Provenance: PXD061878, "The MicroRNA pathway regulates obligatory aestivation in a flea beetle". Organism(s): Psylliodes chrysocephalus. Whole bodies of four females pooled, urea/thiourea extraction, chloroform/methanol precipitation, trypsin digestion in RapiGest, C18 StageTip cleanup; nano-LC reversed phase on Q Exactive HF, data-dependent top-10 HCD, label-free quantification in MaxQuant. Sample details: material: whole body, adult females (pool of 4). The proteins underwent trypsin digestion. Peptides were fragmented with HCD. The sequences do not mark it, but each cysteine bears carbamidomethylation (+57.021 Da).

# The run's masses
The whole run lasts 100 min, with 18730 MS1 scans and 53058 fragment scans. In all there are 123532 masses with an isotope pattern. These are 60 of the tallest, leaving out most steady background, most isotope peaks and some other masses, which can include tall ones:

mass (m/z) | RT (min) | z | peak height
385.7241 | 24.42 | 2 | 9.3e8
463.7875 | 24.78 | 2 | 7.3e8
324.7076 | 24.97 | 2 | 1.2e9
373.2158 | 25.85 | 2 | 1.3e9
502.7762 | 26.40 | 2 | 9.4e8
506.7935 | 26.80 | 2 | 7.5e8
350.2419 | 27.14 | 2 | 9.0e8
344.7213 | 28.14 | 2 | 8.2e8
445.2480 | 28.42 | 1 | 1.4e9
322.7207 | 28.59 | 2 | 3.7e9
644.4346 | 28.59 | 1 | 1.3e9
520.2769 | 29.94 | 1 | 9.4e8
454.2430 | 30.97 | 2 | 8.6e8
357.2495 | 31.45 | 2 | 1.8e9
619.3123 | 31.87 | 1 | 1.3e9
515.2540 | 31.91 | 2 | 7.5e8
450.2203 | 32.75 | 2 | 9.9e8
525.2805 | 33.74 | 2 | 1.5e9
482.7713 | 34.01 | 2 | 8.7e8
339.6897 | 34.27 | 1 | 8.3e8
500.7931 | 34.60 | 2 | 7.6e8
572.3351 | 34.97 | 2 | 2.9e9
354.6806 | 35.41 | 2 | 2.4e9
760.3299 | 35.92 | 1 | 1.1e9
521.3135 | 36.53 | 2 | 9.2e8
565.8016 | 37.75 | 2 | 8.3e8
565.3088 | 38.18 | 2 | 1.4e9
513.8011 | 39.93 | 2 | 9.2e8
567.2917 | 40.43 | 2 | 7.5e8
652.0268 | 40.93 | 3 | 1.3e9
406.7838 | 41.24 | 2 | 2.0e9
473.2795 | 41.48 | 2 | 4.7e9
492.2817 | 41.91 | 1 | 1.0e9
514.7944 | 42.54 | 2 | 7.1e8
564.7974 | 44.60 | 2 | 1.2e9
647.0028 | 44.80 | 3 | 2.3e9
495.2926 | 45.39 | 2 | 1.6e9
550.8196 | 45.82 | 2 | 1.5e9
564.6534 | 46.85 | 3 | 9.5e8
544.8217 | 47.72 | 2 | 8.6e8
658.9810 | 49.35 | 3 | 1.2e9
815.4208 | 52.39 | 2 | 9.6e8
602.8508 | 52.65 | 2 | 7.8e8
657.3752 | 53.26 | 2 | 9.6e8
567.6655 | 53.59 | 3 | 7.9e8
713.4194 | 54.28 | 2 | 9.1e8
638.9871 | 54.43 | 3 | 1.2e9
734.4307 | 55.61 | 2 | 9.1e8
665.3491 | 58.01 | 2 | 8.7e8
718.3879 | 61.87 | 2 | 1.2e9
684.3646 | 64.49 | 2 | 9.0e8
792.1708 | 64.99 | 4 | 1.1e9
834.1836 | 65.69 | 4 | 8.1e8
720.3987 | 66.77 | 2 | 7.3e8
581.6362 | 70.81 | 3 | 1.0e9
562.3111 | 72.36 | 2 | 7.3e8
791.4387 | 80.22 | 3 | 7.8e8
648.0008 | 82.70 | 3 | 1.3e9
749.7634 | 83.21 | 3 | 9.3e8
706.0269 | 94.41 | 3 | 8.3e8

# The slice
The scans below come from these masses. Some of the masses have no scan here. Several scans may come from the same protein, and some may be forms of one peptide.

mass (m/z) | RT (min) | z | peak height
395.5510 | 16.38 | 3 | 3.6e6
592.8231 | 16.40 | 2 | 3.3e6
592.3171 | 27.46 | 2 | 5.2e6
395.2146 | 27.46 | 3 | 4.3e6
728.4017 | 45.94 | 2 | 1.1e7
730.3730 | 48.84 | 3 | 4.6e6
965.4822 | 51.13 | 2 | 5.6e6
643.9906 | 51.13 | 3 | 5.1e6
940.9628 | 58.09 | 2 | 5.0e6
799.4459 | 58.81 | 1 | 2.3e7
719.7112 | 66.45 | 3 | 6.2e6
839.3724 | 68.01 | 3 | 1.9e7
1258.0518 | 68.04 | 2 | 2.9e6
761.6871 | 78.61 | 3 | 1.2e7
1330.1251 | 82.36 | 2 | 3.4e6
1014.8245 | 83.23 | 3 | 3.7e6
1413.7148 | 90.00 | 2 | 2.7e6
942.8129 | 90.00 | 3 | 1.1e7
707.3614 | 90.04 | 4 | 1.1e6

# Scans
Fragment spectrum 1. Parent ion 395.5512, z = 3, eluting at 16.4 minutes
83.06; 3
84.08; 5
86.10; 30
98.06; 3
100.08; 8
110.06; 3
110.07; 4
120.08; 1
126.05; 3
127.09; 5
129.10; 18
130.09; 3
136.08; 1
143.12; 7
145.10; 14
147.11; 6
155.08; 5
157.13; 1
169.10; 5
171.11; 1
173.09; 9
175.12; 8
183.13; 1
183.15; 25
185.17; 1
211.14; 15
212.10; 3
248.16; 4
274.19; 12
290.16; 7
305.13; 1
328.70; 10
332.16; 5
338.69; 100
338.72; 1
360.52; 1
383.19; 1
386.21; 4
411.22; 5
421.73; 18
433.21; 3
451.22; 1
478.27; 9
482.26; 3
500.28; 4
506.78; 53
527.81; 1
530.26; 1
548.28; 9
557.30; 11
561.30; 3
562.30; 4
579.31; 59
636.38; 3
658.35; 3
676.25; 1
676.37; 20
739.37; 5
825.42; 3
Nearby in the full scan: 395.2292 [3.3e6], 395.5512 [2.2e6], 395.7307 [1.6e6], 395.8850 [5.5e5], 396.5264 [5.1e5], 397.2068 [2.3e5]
Sequence: ATGIADRPEVR, confident, 99%
Source protein: Isopropylmalate dehydrogenase-like domain-containing protein (PSYICH_LOCUS6603, A0A9P0CSI2)
Peak assignments: imm L/I at 86.10; a2 at 145.10; b2-H2O at 155.08; b2 at 173.09; y1 at 175.12; b3-H2O at 212.10; y2 at 274.19; y5 2+ at 328.70; y6 2+ at 386.21; y7 2+ at 421.73; y8 2+ at 478.27; y4 at 500.28; y9 2+ at 506.78; y10 2+ at 557.30; y7-NH3 at 825.42

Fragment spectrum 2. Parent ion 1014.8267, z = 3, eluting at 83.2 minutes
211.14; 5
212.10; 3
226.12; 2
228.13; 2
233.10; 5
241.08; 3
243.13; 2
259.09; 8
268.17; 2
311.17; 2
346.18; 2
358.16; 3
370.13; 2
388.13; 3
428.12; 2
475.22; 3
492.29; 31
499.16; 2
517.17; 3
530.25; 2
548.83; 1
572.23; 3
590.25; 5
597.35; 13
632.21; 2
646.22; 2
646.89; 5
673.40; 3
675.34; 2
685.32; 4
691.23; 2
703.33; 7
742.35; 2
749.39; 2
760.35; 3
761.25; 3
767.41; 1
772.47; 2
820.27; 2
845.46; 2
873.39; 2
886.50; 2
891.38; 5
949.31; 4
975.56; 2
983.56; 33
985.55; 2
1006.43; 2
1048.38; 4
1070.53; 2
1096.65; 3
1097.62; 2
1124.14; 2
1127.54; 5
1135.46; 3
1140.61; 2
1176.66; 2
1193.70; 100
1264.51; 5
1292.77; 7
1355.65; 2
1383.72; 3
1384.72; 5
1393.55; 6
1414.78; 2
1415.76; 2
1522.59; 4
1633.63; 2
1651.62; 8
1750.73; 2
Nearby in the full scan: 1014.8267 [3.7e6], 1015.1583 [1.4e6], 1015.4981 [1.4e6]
Sequence: TMLEDLGMDEEEEEVVPLPNVNSAILR, confident, 99%
Source protein: S-phase kinase-associated protein 1 (PSYICH_LOCUS627, A0A9P0CGC4)
Peak assignments: PL internal at 211.14; PN internal at 212.10; b2 at 233.10; EE-H2O internal at 241.08; LE internal at 243.13; EE internal at 259.09; PNV internal at 311.17; b3 at 346.18; LED internal at 358.16; EEE-H2O internal at 370.13; EEE internal at 388.13; b4 at 475.22; y9 2+ at 492.29; y10 2+ at 548.83; b5 at 590.25; y11 2+ at 597.35; y12 2+ at 646.89; y6 at 673.40; b6-H2O at 685.32; b6 at 703.33; b7-H2O at 742.35; b7 at 760.35; y7 at 772.47; b8-H2O at 873.39; y8 at 886.50; y9 at 983.56; b9 at 1006.43; y10 at 1096.65; b10 at 1135.46; y11 at 1193.70; b11 at 1264.51; y12 at 1292.77; b12 at 1393.55; b13 at 1522.59; b14-H2O at 1633.63; b14 at 1651.62

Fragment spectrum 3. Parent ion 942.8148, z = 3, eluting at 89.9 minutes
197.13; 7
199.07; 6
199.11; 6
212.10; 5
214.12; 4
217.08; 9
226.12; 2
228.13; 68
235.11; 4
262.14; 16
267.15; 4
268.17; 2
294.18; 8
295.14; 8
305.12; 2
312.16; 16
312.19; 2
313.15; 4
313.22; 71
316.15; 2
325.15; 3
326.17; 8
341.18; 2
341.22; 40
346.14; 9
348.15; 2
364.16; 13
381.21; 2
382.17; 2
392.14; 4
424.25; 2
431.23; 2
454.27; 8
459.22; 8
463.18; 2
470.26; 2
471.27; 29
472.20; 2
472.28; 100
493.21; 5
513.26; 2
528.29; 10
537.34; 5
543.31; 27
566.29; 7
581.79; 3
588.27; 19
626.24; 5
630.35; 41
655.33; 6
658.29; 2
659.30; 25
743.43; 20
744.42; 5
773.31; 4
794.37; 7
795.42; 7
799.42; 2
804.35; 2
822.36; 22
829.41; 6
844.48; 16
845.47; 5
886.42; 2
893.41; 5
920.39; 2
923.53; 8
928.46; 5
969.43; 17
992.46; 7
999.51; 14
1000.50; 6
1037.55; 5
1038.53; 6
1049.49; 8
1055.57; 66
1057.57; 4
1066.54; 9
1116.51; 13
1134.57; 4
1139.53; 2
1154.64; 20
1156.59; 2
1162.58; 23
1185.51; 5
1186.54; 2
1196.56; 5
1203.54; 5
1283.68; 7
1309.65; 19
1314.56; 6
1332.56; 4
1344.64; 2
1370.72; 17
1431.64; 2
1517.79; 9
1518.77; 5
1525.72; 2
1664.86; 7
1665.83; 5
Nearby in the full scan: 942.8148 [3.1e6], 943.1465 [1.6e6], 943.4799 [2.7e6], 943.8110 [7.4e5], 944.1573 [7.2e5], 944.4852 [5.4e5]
Sequence: AVGIPVDFEAYFFSEVNPTLSAPLDK, confident, 99%
Source protein: Isopropylmalate dehydrogenase-like domain-containing protein (PSYICH_LOCUS6603, A0A9P0CSI2)
Peak assignments: PV internal at 197.13; PT internal at 199.11; NP internal at 212.10; VN internal at 214.12; b3 at 228.13; AY internal at 235.11; y2 at 262.14; GIP internal at 268.17; PTL-H2O internal at 294.18; NPT-H2O internal at 295.14; PVD internal at 312.16; PTL internal at 312.19; NPT internal at 313.15; a4 at 313.22; SEV internal at 316.15; PLD internal at 326.17; b4 at 341.22; FEA internal at 348.15; AYF internal at 382.17; DFE internal at 392.14; y4-H2O at 454.27; DFEA internal at 463.18; PTLSA internal at 470.26; y9 2+ at 471.27; y4 at 472.28; y10 2+ at 528.29; b6 at 537.34; y5 at 543.31; PVDFE internal at 588.27; y6 at 630.35; PVDFEA internal at 659.30; y7 at 743.43; b8 at 799.42; y8 at 844.48; y9-H2O at 923.53; b9 at 928.46; b10 at 999.51; y10-NH3 at 1038.53; y10 at 1055.57; y11 at 1154.64; b11 at 1162.58; y12 at 1283.68; b12 at 1309.65; y13 at 1370.72; y14 at 1517.79; b14-H2O at 1525.72; y15 at 1664.86

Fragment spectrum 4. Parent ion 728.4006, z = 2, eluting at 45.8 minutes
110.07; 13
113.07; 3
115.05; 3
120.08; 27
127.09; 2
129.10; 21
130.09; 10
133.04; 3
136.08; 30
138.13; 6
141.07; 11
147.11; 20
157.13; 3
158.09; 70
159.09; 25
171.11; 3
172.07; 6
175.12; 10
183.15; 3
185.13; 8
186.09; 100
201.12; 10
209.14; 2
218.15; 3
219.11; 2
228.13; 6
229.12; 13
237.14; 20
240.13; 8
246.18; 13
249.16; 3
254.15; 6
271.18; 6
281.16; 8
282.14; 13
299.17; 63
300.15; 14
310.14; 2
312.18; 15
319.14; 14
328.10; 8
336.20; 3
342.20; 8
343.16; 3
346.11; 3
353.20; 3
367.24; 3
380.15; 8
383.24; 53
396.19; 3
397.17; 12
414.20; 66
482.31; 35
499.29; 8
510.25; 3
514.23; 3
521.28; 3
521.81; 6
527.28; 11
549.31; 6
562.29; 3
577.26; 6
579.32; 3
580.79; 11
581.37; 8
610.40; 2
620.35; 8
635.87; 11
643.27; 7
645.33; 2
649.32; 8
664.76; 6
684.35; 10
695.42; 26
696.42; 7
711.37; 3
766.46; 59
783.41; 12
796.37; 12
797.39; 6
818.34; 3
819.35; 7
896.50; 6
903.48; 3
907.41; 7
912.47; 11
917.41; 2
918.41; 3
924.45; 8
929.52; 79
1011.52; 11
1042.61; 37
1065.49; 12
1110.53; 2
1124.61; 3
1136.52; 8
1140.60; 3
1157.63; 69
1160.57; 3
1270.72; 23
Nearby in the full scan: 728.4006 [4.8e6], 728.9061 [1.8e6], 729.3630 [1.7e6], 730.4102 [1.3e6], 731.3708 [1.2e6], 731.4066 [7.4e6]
Sequence: NALDLYANVVHVK, confident, 99%
Source protein: Isopropylmalate dehydrogenase-like domain-containing protein (PSYICH_LOCUS6603, A0A9P0CSI2)
Peak assignments: imm H at 110.07; y1-H2O at 129.10; y1-NH3 at 130.09; imm Y at 136.08; y1 at 147.11; AL-CO internal at 157.13; a2 at 158.09; AL internal at 185.13; b2 at 186.09; LD-CO internal at 201.12; VH-CO internal at 209.14; LD internal at 229.12; VH internal at 237.14; y2 at 246.18; a3 at 271.18; b3-H2O at 281.16; b3-NH3 at 282.14; b3 at 299.17; VVH internal at 336.20; LDL internal at 342.20; y3 at 383.24; b4-H2O at 396.19; b4-NH3 at 397.17; b4 at 414.20; y4 at 482.31; a5 at 499.29; b5-NH3 at 510.25; y9 2+ at 521.81; b5 at 527.28; y10 2+ at 579.32; y5 at 581.37; y11 2+ at 635.87; y6 at 695.42; y7 at 766.46; y8 at 929.52; y9 at 1042.61; y10-NH3 at 1140.60; y10 at 1157.63; y11 at 1270.72

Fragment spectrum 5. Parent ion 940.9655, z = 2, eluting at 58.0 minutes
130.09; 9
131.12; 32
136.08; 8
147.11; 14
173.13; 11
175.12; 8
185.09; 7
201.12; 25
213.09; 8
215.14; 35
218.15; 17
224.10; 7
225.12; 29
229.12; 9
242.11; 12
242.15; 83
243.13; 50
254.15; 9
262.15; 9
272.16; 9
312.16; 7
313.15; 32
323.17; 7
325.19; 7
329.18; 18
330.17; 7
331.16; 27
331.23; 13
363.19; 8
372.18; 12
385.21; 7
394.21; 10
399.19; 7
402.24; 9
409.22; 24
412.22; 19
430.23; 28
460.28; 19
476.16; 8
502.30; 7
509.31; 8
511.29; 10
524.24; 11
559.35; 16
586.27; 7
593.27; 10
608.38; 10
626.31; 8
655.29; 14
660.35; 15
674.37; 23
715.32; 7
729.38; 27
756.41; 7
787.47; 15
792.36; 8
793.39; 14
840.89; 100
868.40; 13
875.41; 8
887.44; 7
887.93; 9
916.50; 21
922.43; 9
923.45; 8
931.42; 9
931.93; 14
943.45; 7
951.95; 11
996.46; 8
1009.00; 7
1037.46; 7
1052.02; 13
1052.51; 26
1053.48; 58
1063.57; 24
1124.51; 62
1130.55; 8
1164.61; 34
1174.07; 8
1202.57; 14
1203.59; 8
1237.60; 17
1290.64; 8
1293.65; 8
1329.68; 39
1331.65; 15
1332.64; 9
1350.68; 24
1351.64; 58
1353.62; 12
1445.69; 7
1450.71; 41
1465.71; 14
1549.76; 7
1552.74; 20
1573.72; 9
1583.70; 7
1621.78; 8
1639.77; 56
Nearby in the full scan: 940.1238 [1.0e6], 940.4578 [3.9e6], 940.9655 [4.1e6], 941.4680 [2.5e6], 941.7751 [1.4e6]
Sequence: LQSSDGETFEIDVEIAK, fairly confident, 90%
Source protein: S-phase kinase-associated protein 1 (PSYICH_LOCUS627, A0A9P0CGC4)
Peak assignments: y1-NH3 at 130.09; y1 at 147.11; y2-NH3 at 201.12; y2 at 218.15; b2-NH3 at 225.12; b2 at 242.15; b3-NH3 at 312.16; b3 at 329.18; y3 at 331.23; b4-NH3 at 399.19; y4 at 460.28; y5 at 559.35; y6 at 674.37; y16-H2O 2+ at 875.41; y8 at 916.50; y9 at 1063.57; y10 at 1164.61; y11 at 1293.65; y12 at 1350.68; y13 at 1465.71; y14 at 1552.74; y15 at 1639.77

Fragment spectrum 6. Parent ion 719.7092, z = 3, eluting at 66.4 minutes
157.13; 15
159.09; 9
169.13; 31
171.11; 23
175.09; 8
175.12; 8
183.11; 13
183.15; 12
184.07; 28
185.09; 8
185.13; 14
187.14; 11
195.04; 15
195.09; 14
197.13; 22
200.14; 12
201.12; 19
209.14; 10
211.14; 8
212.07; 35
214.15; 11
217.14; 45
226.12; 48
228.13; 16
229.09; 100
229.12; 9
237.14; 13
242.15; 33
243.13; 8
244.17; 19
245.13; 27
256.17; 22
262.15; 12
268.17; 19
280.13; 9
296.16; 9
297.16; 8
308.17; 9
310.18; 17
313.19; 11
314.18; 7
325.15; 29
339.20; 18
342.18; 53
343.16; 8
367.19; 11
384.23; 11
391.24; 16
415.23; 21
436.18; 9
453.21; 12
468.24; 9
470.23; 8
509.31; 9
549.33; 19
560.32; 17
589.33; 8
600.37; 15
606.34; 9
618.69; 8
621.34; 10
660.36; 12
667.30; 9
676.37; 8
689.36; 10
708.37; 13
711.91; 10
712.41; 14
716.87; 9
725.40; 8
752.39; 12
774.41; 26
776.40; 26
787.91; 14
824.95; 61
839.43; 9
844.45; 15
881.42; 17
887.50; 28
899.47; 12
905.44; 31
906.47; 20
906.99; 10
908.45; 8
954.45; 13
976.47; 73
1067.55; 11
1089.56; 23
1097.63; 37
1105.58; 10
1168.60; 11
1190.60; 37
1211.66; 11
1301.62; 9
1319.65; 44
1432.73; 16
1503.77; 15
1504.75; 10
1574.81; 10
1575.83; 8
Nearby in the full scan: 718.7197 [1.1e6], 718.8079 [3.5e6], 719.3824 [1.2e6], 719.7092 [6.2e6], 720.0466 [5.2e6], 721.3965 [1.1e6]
Sequence: NNLQLAAIETLAESEHLYK, confident, 99%
Source protein: C-type lectin domain-containing protein (PSYICH_LOCUS6170, A0A9P0CPE7)
Peak assignments: b2-NH3 at 212.07; b2 at 229.09; LAA internal at 256.17; y2 at 310.18; QLA internal at 313.19; b3-NH3 at 325.15; b3 at 342.18; QLAA internal at 384.23; b4-NH3 at 453.21; b4 at 470.23; y4 at 560.32; y5 at 689.36; b7-NH3 at 708.37; y12 2+ at 716.87; b7 at 725.40; y13 2+ at 752.39; y6 at 776.40; y14 2+ at 787.91; y15 2+ at 844.45; y16-H2O 2+ at 899.47; y7 at 905.44; y8 at 976.47; y9 at 1089.56; y10 at 1190.60; y11 at 1319.65; y12 at 1432.73; y13 at 1503.77; y14 at 1574.81

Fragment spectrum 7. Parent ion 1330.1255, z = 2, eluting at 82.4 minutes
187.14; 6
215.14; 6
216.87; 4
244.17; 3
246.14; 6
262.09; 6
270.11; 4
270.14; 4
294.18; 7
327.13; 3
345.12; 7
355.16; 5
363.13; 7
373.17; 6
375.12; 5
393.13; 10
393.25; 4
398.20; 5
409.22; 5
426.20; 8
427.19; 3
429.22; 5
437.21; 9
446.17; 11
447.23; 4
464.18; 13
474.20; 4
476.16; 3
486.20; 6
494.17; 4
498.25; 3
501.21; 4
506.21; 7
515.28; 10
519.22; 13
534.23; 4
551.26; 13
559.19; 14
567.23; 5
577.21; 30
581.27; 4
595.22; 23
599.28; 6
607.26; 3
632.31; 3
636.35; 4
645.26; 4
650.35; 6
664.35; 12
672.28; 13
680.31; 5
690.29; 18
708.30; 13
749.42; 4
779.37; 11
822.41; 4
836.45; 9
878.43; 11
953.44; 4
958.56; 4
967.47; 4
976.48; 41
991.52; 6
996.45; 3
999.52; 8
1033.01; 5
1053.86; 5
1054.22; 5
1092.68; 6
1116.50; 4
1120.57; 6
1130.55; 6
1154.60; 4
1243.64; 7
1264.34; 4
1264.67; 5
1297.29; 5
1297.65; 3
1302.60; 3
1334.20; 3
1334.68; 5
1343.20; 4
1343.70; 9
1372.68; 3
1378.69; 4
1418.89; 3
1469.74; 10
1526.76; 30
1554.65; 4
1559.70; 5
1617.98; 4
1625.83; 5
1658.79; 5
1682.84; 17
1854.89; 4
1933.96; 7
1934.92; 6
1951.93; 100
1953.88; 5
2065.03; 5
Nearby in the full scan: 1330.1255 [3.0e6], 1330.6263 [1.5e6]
Sequence: TTCTMIPGDGVGPELMYSVQEVFK, confident, 99%
Source protein: Isopropylmalate dehydrogenase-like domain-containing protein (PSYICH_LOCUS6603, A0A9P0CSI2)
Peak assignments: TC internal at 262.09; PGD internal at 270.11; y2 at 294.18; PGDG internal at 327.13; b3-H2O at 345.12; b3 at 363.13; CTM-H2O internal at 375.12; CTM internal at 393.13; y3 at 393.25; PGDGV internal at 426.20; b4-H2O at 446.17; b4 at 464.18; TCTM internal at 494.17; CTMI internal at 506.21; a5 at 567.23; b5-H2O at 577.21; b5 at 595.22; y5 at 650.35; a6 at 680.31; b6-H2O at 690.29; b6 at 708.30; y6 at 749.42; y7 at 836.45; y18-H2O 2+ at 967.47; y18 2+ at 976.48; y8 at 999.52; y19 2+ at 1033.01; y9 at 1130.55; y10 at 1243.64; y11 at 1372.68; y12 at 1469.74; y13 at 1526.76; y14 at 1625.83; y15 at 1682.84; y17 at 1854.89; y18-H2O at 1933.96; y18-NH3 at 1934.92; y18 at 1951.93; y19 at 2065.03

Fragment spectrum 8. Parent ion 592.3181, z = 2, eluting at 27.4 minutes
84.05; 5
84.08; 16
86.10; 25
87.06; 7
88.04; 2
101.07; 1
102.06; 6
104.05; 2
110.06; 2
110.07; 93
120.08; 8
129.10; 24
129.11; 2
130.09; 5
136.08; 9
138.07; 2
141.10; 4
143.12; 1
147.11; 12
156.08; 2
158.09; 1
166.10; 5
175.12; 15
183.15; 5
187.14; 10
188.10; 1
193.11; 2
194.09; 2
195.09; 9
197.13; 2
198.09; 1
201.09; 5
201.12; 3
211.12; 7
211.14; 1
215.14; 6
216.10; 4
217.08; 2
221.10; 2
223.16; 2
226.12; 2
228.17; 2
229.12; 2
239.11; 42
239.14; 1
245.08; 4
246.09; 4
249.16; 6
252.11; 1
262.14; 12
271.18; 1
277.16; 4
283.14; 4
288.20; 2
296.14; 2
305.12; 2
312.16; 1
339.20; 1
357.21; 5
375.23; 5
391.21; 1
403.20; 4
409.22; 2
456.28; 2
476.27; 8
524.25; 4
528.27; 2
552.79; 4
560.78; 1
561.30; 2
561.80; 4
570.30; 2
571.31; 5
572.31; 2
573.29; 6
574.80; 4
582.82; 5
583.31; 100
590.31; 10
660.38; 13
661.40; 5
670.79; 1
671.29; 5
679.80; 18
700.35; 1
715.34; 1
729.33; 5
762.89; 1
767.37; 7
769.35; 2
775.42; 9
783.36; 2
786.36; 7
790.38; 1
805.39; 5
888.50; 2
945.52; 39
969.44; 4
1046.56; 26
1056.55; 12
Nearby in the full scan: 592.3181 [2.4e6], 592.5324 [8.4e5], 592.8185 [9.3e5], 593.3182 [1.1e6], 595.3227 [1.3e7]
Sequence: HTGIDCVIIR, confident, 99%
Source protein: Isopropylmalate dehydrogenase-like domain-containing protein (PSYICH_LOCUS6603, A0A9P0CSI2)
Peak assignments: imm L/I at 86.10; imm D at 88.04; imm H at 110.07; imm R at 129.11; y1-NH3 at 158.09; y1 at 175.12; ID-CO internal at 201.12; a2 at 211.12; b2-H2O at 221.10; ID internal at 229.12; b2 at 239.11; y2-NH3 at 271.18; y2 at 288.20; b3 at 296.14; b4-H2O at 391.21; b4 at 409.22; b5 at 524.25; p-H2O 2+ at 583.31; y5 at 660.38; y6 at 775.42; y7 at 888.50; y8 at 945.52; y9 at 1046.56

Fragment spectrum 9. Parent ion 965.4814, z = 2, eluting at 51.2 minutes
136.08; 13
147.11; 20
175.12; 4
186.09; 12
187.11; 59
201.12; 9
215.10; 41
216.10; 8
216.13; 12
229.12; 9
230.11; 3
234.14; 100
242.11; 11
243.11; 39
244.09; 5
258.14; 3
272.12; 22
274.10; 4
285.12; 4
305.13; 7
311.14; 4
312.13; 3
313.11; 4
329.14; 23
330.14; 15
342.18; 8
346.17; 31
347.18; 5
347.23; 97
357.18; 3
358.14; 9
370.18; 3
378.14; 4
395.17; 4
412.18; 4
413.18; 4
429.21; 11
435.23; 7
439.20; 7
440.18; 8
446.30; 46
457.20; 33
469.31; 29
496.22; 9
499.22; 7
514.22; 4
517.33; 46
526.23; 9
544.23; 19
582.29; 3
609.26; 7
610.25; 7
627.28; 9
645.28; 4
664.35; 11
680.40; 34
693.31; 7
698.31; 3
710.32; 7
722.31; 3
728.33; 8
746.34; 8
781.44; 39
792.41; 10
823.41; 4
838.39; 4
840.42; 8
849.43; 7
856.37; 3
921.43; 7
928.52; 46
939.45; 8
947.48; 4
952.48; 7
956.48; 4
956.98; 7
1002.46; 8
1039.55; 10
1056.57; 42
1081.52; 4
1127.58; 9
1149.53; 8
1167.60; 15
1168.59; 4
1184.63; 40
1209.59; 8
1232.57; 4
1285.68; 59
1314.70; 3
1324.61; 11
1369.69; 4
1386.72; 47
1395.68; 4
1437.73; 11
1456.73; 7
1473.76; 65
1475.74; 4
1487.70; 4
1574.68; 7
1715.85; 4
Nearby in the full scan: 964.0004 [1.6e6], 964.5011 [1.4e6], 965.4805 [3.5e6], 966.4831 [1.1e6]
Sequence: DVGGQSTTQQFTYAVISK, confident, 99%
Source protein: Isopropylmalate dehydrogenase-like domain-containing protein (PSYICH_LOCUS6603, A0A9P0CSI2)
Peak assignments: imm Y at 136.08; y1 at 147.11; GQ internal at 186.09; a2 at 187.11; IS internal at 201.12; b2 at 215.10; QS internal at 216.10; y2-H2O at 216.13; TQ internal at 230.11; y2 at 234.14; GGQ internal at 243.11; b3 at 272.12; b4-H2O at 311.14; b4 at 329.14; GGQS internal at 330.14; VGGQ internal at 342.18; y3 at 347.23; a5 at 429.21; TYAV internal at 435.23; b5-H2O at 439.20; b5-NH3 at 440.18; y4 at 446.30; b5 at 457.20; y5 at 517.33; b6-H2O at 526.23; b6 at 544.23; b7-H2O at 627.28; b7 at 645.28; y6 at 680.40; b8-H2O at 728.33; b8 at 746.34; y7 at 781.44; y14-H2O 2+ at 792.41; y16-H2O 2+ at 849.43; b9-H2O at 856.37; y8 at 928.52; p-H2O 2+ at 956.48; p-NH3 2+ at 956.98; y9-NH3 at 1039.55; y9 at 1056.57; b11 at 1149.53; y10-NH3 at 1167.60; y10 at 1184.63; y11 at 1285.68; y12-NH3 at 1369.69; y12 at 1386.72; y13-NH3 at 1456.73; y13 at 1473.76; y16 at 1715.85

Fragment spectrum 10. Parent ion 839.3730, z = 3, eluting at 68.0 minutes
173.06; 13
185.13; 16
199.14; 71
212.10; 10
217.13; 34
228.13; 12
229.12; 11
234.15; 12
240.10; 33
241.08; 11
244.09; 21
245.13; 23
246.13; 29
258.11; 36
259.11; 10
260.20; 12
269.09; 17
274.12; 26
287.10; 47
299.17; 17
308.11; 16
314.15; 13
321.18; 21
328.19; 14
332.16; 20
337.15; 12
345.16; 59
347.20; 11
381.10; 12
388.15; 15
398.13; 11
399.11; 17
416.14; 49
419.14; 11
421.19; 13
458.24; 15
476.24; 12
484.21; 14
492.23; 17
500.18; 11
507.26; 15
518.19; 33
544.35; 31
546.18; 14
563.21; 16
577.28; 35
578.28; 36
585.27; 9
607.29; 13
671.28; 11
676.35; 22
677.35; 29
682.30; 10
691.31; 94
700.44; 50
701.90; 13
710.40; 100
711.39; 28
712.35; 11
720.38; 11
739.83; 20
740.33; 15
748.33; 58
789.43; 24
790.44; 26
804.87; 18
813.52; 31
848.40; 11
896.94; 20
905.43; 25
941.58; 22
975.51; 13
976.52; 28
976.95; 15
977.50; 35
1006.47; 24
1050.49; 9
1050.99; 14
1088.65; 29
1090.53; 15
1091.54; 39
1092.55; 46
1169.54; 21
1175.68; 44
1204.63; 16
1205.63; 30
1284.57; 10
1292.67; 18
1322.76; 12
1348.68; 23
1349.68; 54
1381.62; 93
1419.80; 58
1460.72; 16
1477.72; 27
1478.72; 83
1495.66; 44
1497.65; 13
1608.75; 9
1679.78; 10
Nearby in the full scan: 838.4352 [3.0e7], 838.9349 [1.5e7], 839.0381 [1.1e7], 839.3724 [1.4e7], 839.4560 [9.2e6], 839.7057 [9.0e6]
Sequence: DGNEFCIAINPDYTGHGFWSSK selected as M+1, confident, 99%
Source protein: C-type lectin domain-containing protein (PSYICH_LOCUS6170, A0A9P0CPE7)
Peak assignments: b2 at 173.06; y2 at 234.15; y4-H2O 2+ at 245.13; a3 at 259.11; b3-H2O at 269.09; b3 at 287.10; AIN internal at 299.17; y3 at 321.18; CIA internal at 345.16; a4 at 388.15; b4-H2O at 398.13; b4-NH3 at 399.11; b4 at 416.14; FCI internal at 421.19; CIAI internal at 458.24; FCIA internal at 492.23; y4 at 507.26; b5-NH3 at 546.18; b5 at 563.21; y10 2+ at 585.27; PDYTGH internal at 671.28; y12-H2O 2+ at 682.30; y12 2+ at 691.31; y13 2+ at 748.33; y14 2+ at 804.87; y7 at 848.40; y16 2+ at 896.94; y8 at 905.43; y17 2+ at 976.95; y9 at 1006.47; y18 2+ at 1050.49; y18 2+ isotope at 1050.99; y10 at 1169.54; y11 at 1284.57; y12 at 1381.62; y13 at 1495.66; y14 at 1608.75; y15 at 1679.78

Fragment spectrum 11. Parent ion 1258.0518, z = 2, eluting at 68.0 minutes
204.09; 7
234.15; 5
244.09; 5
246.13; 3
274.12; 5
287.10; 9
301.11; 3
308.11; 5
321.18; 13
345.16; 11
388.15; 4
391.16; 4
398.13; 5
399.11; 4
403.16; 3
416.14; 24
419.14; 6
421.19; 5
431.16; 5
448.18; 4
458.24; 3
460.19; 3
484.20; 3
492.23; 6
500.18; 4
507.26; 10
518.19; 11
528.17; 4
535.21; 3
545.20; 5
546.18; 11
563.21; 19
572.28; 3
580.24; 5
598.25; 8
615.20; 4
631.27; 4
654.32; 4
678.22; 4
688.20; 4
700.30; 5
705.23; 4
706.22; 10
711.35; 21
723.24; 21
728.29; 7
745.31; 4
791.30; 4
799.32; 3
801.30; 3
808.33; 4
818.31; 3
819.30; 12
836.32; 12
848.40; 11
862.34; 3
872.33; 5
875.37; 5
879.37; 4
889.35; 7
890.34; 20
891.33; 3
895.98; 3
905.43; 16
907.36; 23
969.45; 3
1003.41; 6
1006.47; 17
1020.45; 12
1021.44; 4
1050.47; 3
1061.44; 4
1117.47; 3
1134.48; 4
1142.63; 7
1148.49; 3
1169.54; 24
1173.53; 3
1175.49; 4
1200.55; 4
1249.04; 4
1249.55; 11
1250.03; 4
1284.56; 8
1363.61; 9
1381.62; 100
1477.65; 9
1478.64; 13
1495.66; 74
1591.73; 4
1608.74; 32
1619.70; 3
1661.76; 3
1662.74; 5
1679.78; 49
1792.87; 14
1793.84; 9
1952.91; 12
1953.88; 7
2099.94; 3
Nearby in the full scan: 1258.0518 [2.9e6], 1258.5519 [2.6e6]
Sequence: DGNEFCIAINPDYTGHGFWSSK, confident, 99%
Source protein: C-type lectin domain-containing protein (PSYICH_LOCUS6170, A0A9P0CPE7)
Peak assignments: y2 at 234.15; NE internal at 244.09; CI-CO internal at 246.13; CI internal at 274.12; b3 at 287.10; GNE internal at 301.11; FC internal at 308.11; y3 at 321.18; CIA internal at 345.16; a4 at 388.15; NEF internal at 391.16; b4-H2O at 398.13; b4-NH3 at 399.11; b4 at 416.14; FCI internal at 421.19; GNEF internal at 448.18; CIAI internal at 458.24; FCIA internal at 492.23; y4 at 507.26; a5 at 535.21; b5-H2O at 545.20; b5-NH3 at 546.18; b5 at 563.21; y5 at 654.32; b6-H2O at 705.23; b6-NH3 at 706.22; y6 at 711.35; b6 at 723.24; a7 at 808.33; b7-H2O at 818.31; b7-NH3 at 819.30; b7 at 836.32; y7 at 848.40; a8 at 879.37; b8-H2O at 889.35; b8-NH3 at 890.34; y8 at 905.43; b8 at 907.36; b9-NH3 at 1003.41; y9 at 1006.47; b9 at 1020.45; b10 at 1134.48; y10 at 1169.54; y21 2+ at 1200.55; p-H2O 2+ at 1249.04; y11 at 1284.56; y12-H2O at 1363.61; y12 at 1381.62; y13-H2O at 1477.65; y13-NH3 at 1478.64; y13 at 1495.66; y14-NH3 at 1591.73; y14 at 1608.74; y15-H2O at 1661.76; y15-NH3 at 1662.74; y15 at 1679.78; y16 at 1792.87; y17 at 1952.91

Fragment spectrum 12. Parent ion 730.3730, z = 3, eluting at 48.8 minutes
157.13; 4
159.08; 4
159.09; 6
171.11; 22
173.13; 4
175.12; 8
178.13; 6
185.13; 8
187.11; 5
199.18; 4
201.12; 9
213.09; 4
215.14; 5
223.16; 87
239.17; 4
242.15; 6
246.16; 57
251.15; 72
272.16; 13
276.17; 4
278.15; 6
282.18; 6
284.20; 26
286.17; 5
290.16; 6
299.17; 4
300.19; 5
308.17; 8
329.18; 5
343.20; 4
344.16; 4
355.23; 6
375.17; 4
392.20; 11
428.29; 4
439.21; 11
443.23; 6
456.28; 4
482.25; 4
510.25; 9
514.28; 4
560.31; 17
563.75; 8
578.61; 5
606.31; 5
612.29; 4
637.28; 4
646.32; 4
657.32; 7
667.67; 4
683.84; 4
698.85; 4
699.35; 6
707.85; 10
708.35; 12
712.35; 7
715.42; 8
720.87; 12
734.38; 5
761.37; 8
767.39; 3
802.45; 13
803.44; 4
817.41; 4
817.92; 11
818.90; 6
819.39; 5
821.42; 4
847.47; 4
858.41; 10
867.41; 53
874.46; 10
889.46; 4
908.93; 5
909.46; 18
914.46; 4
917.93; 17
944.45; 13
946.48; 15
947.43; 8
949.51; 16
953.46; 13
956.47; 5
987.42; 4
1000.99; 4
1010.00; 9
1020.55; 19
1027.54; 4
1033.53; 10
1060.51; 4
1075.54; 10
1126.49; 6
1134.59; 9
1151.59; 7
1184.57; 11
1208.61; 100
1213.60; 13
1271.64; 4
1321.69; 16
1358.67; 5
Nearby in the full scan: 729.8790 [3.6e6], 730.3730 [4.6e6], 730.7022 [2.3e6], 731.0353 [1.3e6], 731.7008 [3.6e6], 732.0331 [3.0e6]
Sequence: GILATPDYSHTGELQTLNMK, fairly confident, 90%
Source protein: Isopropylmalate dehydrogenase-like domain-containing protein (PSYICH_LOCUS6603, A0A9P0CSI2)
Peak assignments: b2 at 171.11; y2 at 278.15; b3 at 284.20; LAT internal at 286.17; TLN internal at 329.18; LQT internal at 343.20; b4 at 355.23; y3-NH3 at 375.17; y3 at 392.20; a5 at 428.29; b5 at 456.28; y6 at 734.38; y13 2+ at 761.37; y14 2+ at 818.90; y7 at 847.47; y15-H2O 2+ at 858.41; y15 2+ at 867.41; y16-H2O 2+ at 908.93; y16 2+ at 917.93; y17-H2O 2+ at 944.45; y17 2+ at 953.46; b18 2+ at 956.47; y18-H2O 2+ at 1000.99; y18 2+ at 1010.00; y9 at 1033.53; y10 at 1134.59; b12 at 1213.60; y11 at 1271.64; y12 at 1358.67

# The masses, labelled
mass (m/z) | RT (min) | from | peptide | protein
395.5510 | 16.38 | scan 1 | ATGIADRPEVR | Isopropylmalate dehydrogenase-like domain-containing protein (A0A9P0CSI2)
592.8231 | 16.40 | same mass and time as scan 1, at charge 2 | ATGIADRPEVR | Isopropylmalate dehydrogenase-like domain-containing protein (A0A9P0CSI2)
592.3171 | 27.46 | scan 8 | HTGIDCVIIR | Isopropylmalate dehydrogenase-like domain-containing protein (A0A9P0CSI2)
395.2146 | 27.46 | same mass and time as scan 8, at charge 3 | HTGIDCVIIR | Isopropylmalate dehydrogenase-like domain-containing protein (A0A9P0CSI2)
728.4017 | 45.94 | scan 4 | NALDLYANVVHVK | Isopropylmalate dehydrogenase-like domain-containing protein (A0A9P0CSI2)
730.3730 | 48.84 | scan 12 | GILATPDYSHTGELQTLNMK | Isopropylmalate dehydrogenase-like domain-containing protein (A0A9P0CSI2)
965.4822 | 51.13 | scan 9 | DVGGQSTTQQFTYAVISK | Isopropylmalate dehydrogenase-like domain-containing protein (A0A9P0CSI2)
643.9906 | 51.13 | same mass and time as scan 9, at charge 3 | DVGGQSTTQQFTYAVISK | Isopropylmalate dehydrogenase-like domain-containing protein (A0A9P0CSI2)
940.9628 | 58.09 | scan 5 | LQSSDGETFEIDVEIAK | S-phase kinase-associated protein 1 (A0A9P0CGC4)
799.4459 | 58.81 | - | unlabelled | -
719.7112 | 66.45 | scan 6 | NNLQLAAIETLAESEHLYK | C-type lectin domain-containing protein (A0A9P0CPE7)
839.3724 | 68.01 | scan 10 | DGNEFCIAINPDYTGHGFWSSK selected as M+1 | C-type lectin domain-containing protein (A0A9P0CPE7)
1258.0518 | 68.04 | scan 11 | DGNEFCIAINPDYTGHGFWSSK | C-type lectin domain-containing protein (A0A9P0CPE7)
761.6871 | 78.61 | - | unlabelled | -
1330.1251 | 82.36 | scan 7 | TTCTMIPGDGVGPELMYSVQEVFK | Isopropylmalate dehydrogenase-like domain-containing protein (A0A9P0CSI2)
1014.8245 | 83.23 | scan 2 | TMLEDLGMDEEEEEVVPLPNVNSAILR | S-phase kinase-associated protein 1 (A0A9P0CGC4)
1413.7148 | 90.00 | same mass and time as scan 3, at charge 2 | AVGIPVDFEAYFFSEVNPTLSAPLDK | Isopropylmalate dehydrogenase-like domain-containing protein (A0A9P0CSI2)
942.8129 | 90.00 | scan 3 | AVGIPVDFEAYFFSEVNPTLSAPLDK | Isopropylmalate dehydrogenase-like domain-containing protein (A0A9P0CSI2)
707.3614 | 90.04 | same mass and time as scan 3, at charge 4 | AVGIPVDFEAYFFSEVNPTLSAPLDK | Isopropylmalate dehydrogenase-like domain-containing protein (A0A9P0CSI2)

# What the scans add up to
- Scans 1, 3, 4, 7, 8, 9 and 12: 7 peptides of Isopropylmalate dehydrogenase-like domain-containing protein (PSYICH_LOCUS6603, A0A9P0CSI2). These scans cover residues 285-345, 359-378, 381-393, 402-411 and 586-603 of its 609 residues.
- Scans 2 and 5: 2 peptides of S-phase kinase-associated protein 1 (PSYICH_LOCUS627, A0A9P0CGC4). These scans cover residues 6-22 and 29-55 of its 162 residues.
- Scans 6, 10 and 11: 2 peptides of C-type lectin domain-containing protein (PSYICH_LOCUS6170, A0A9P0CPE7). These scans cover residues 58-76 and 124-145 of its 161 residues.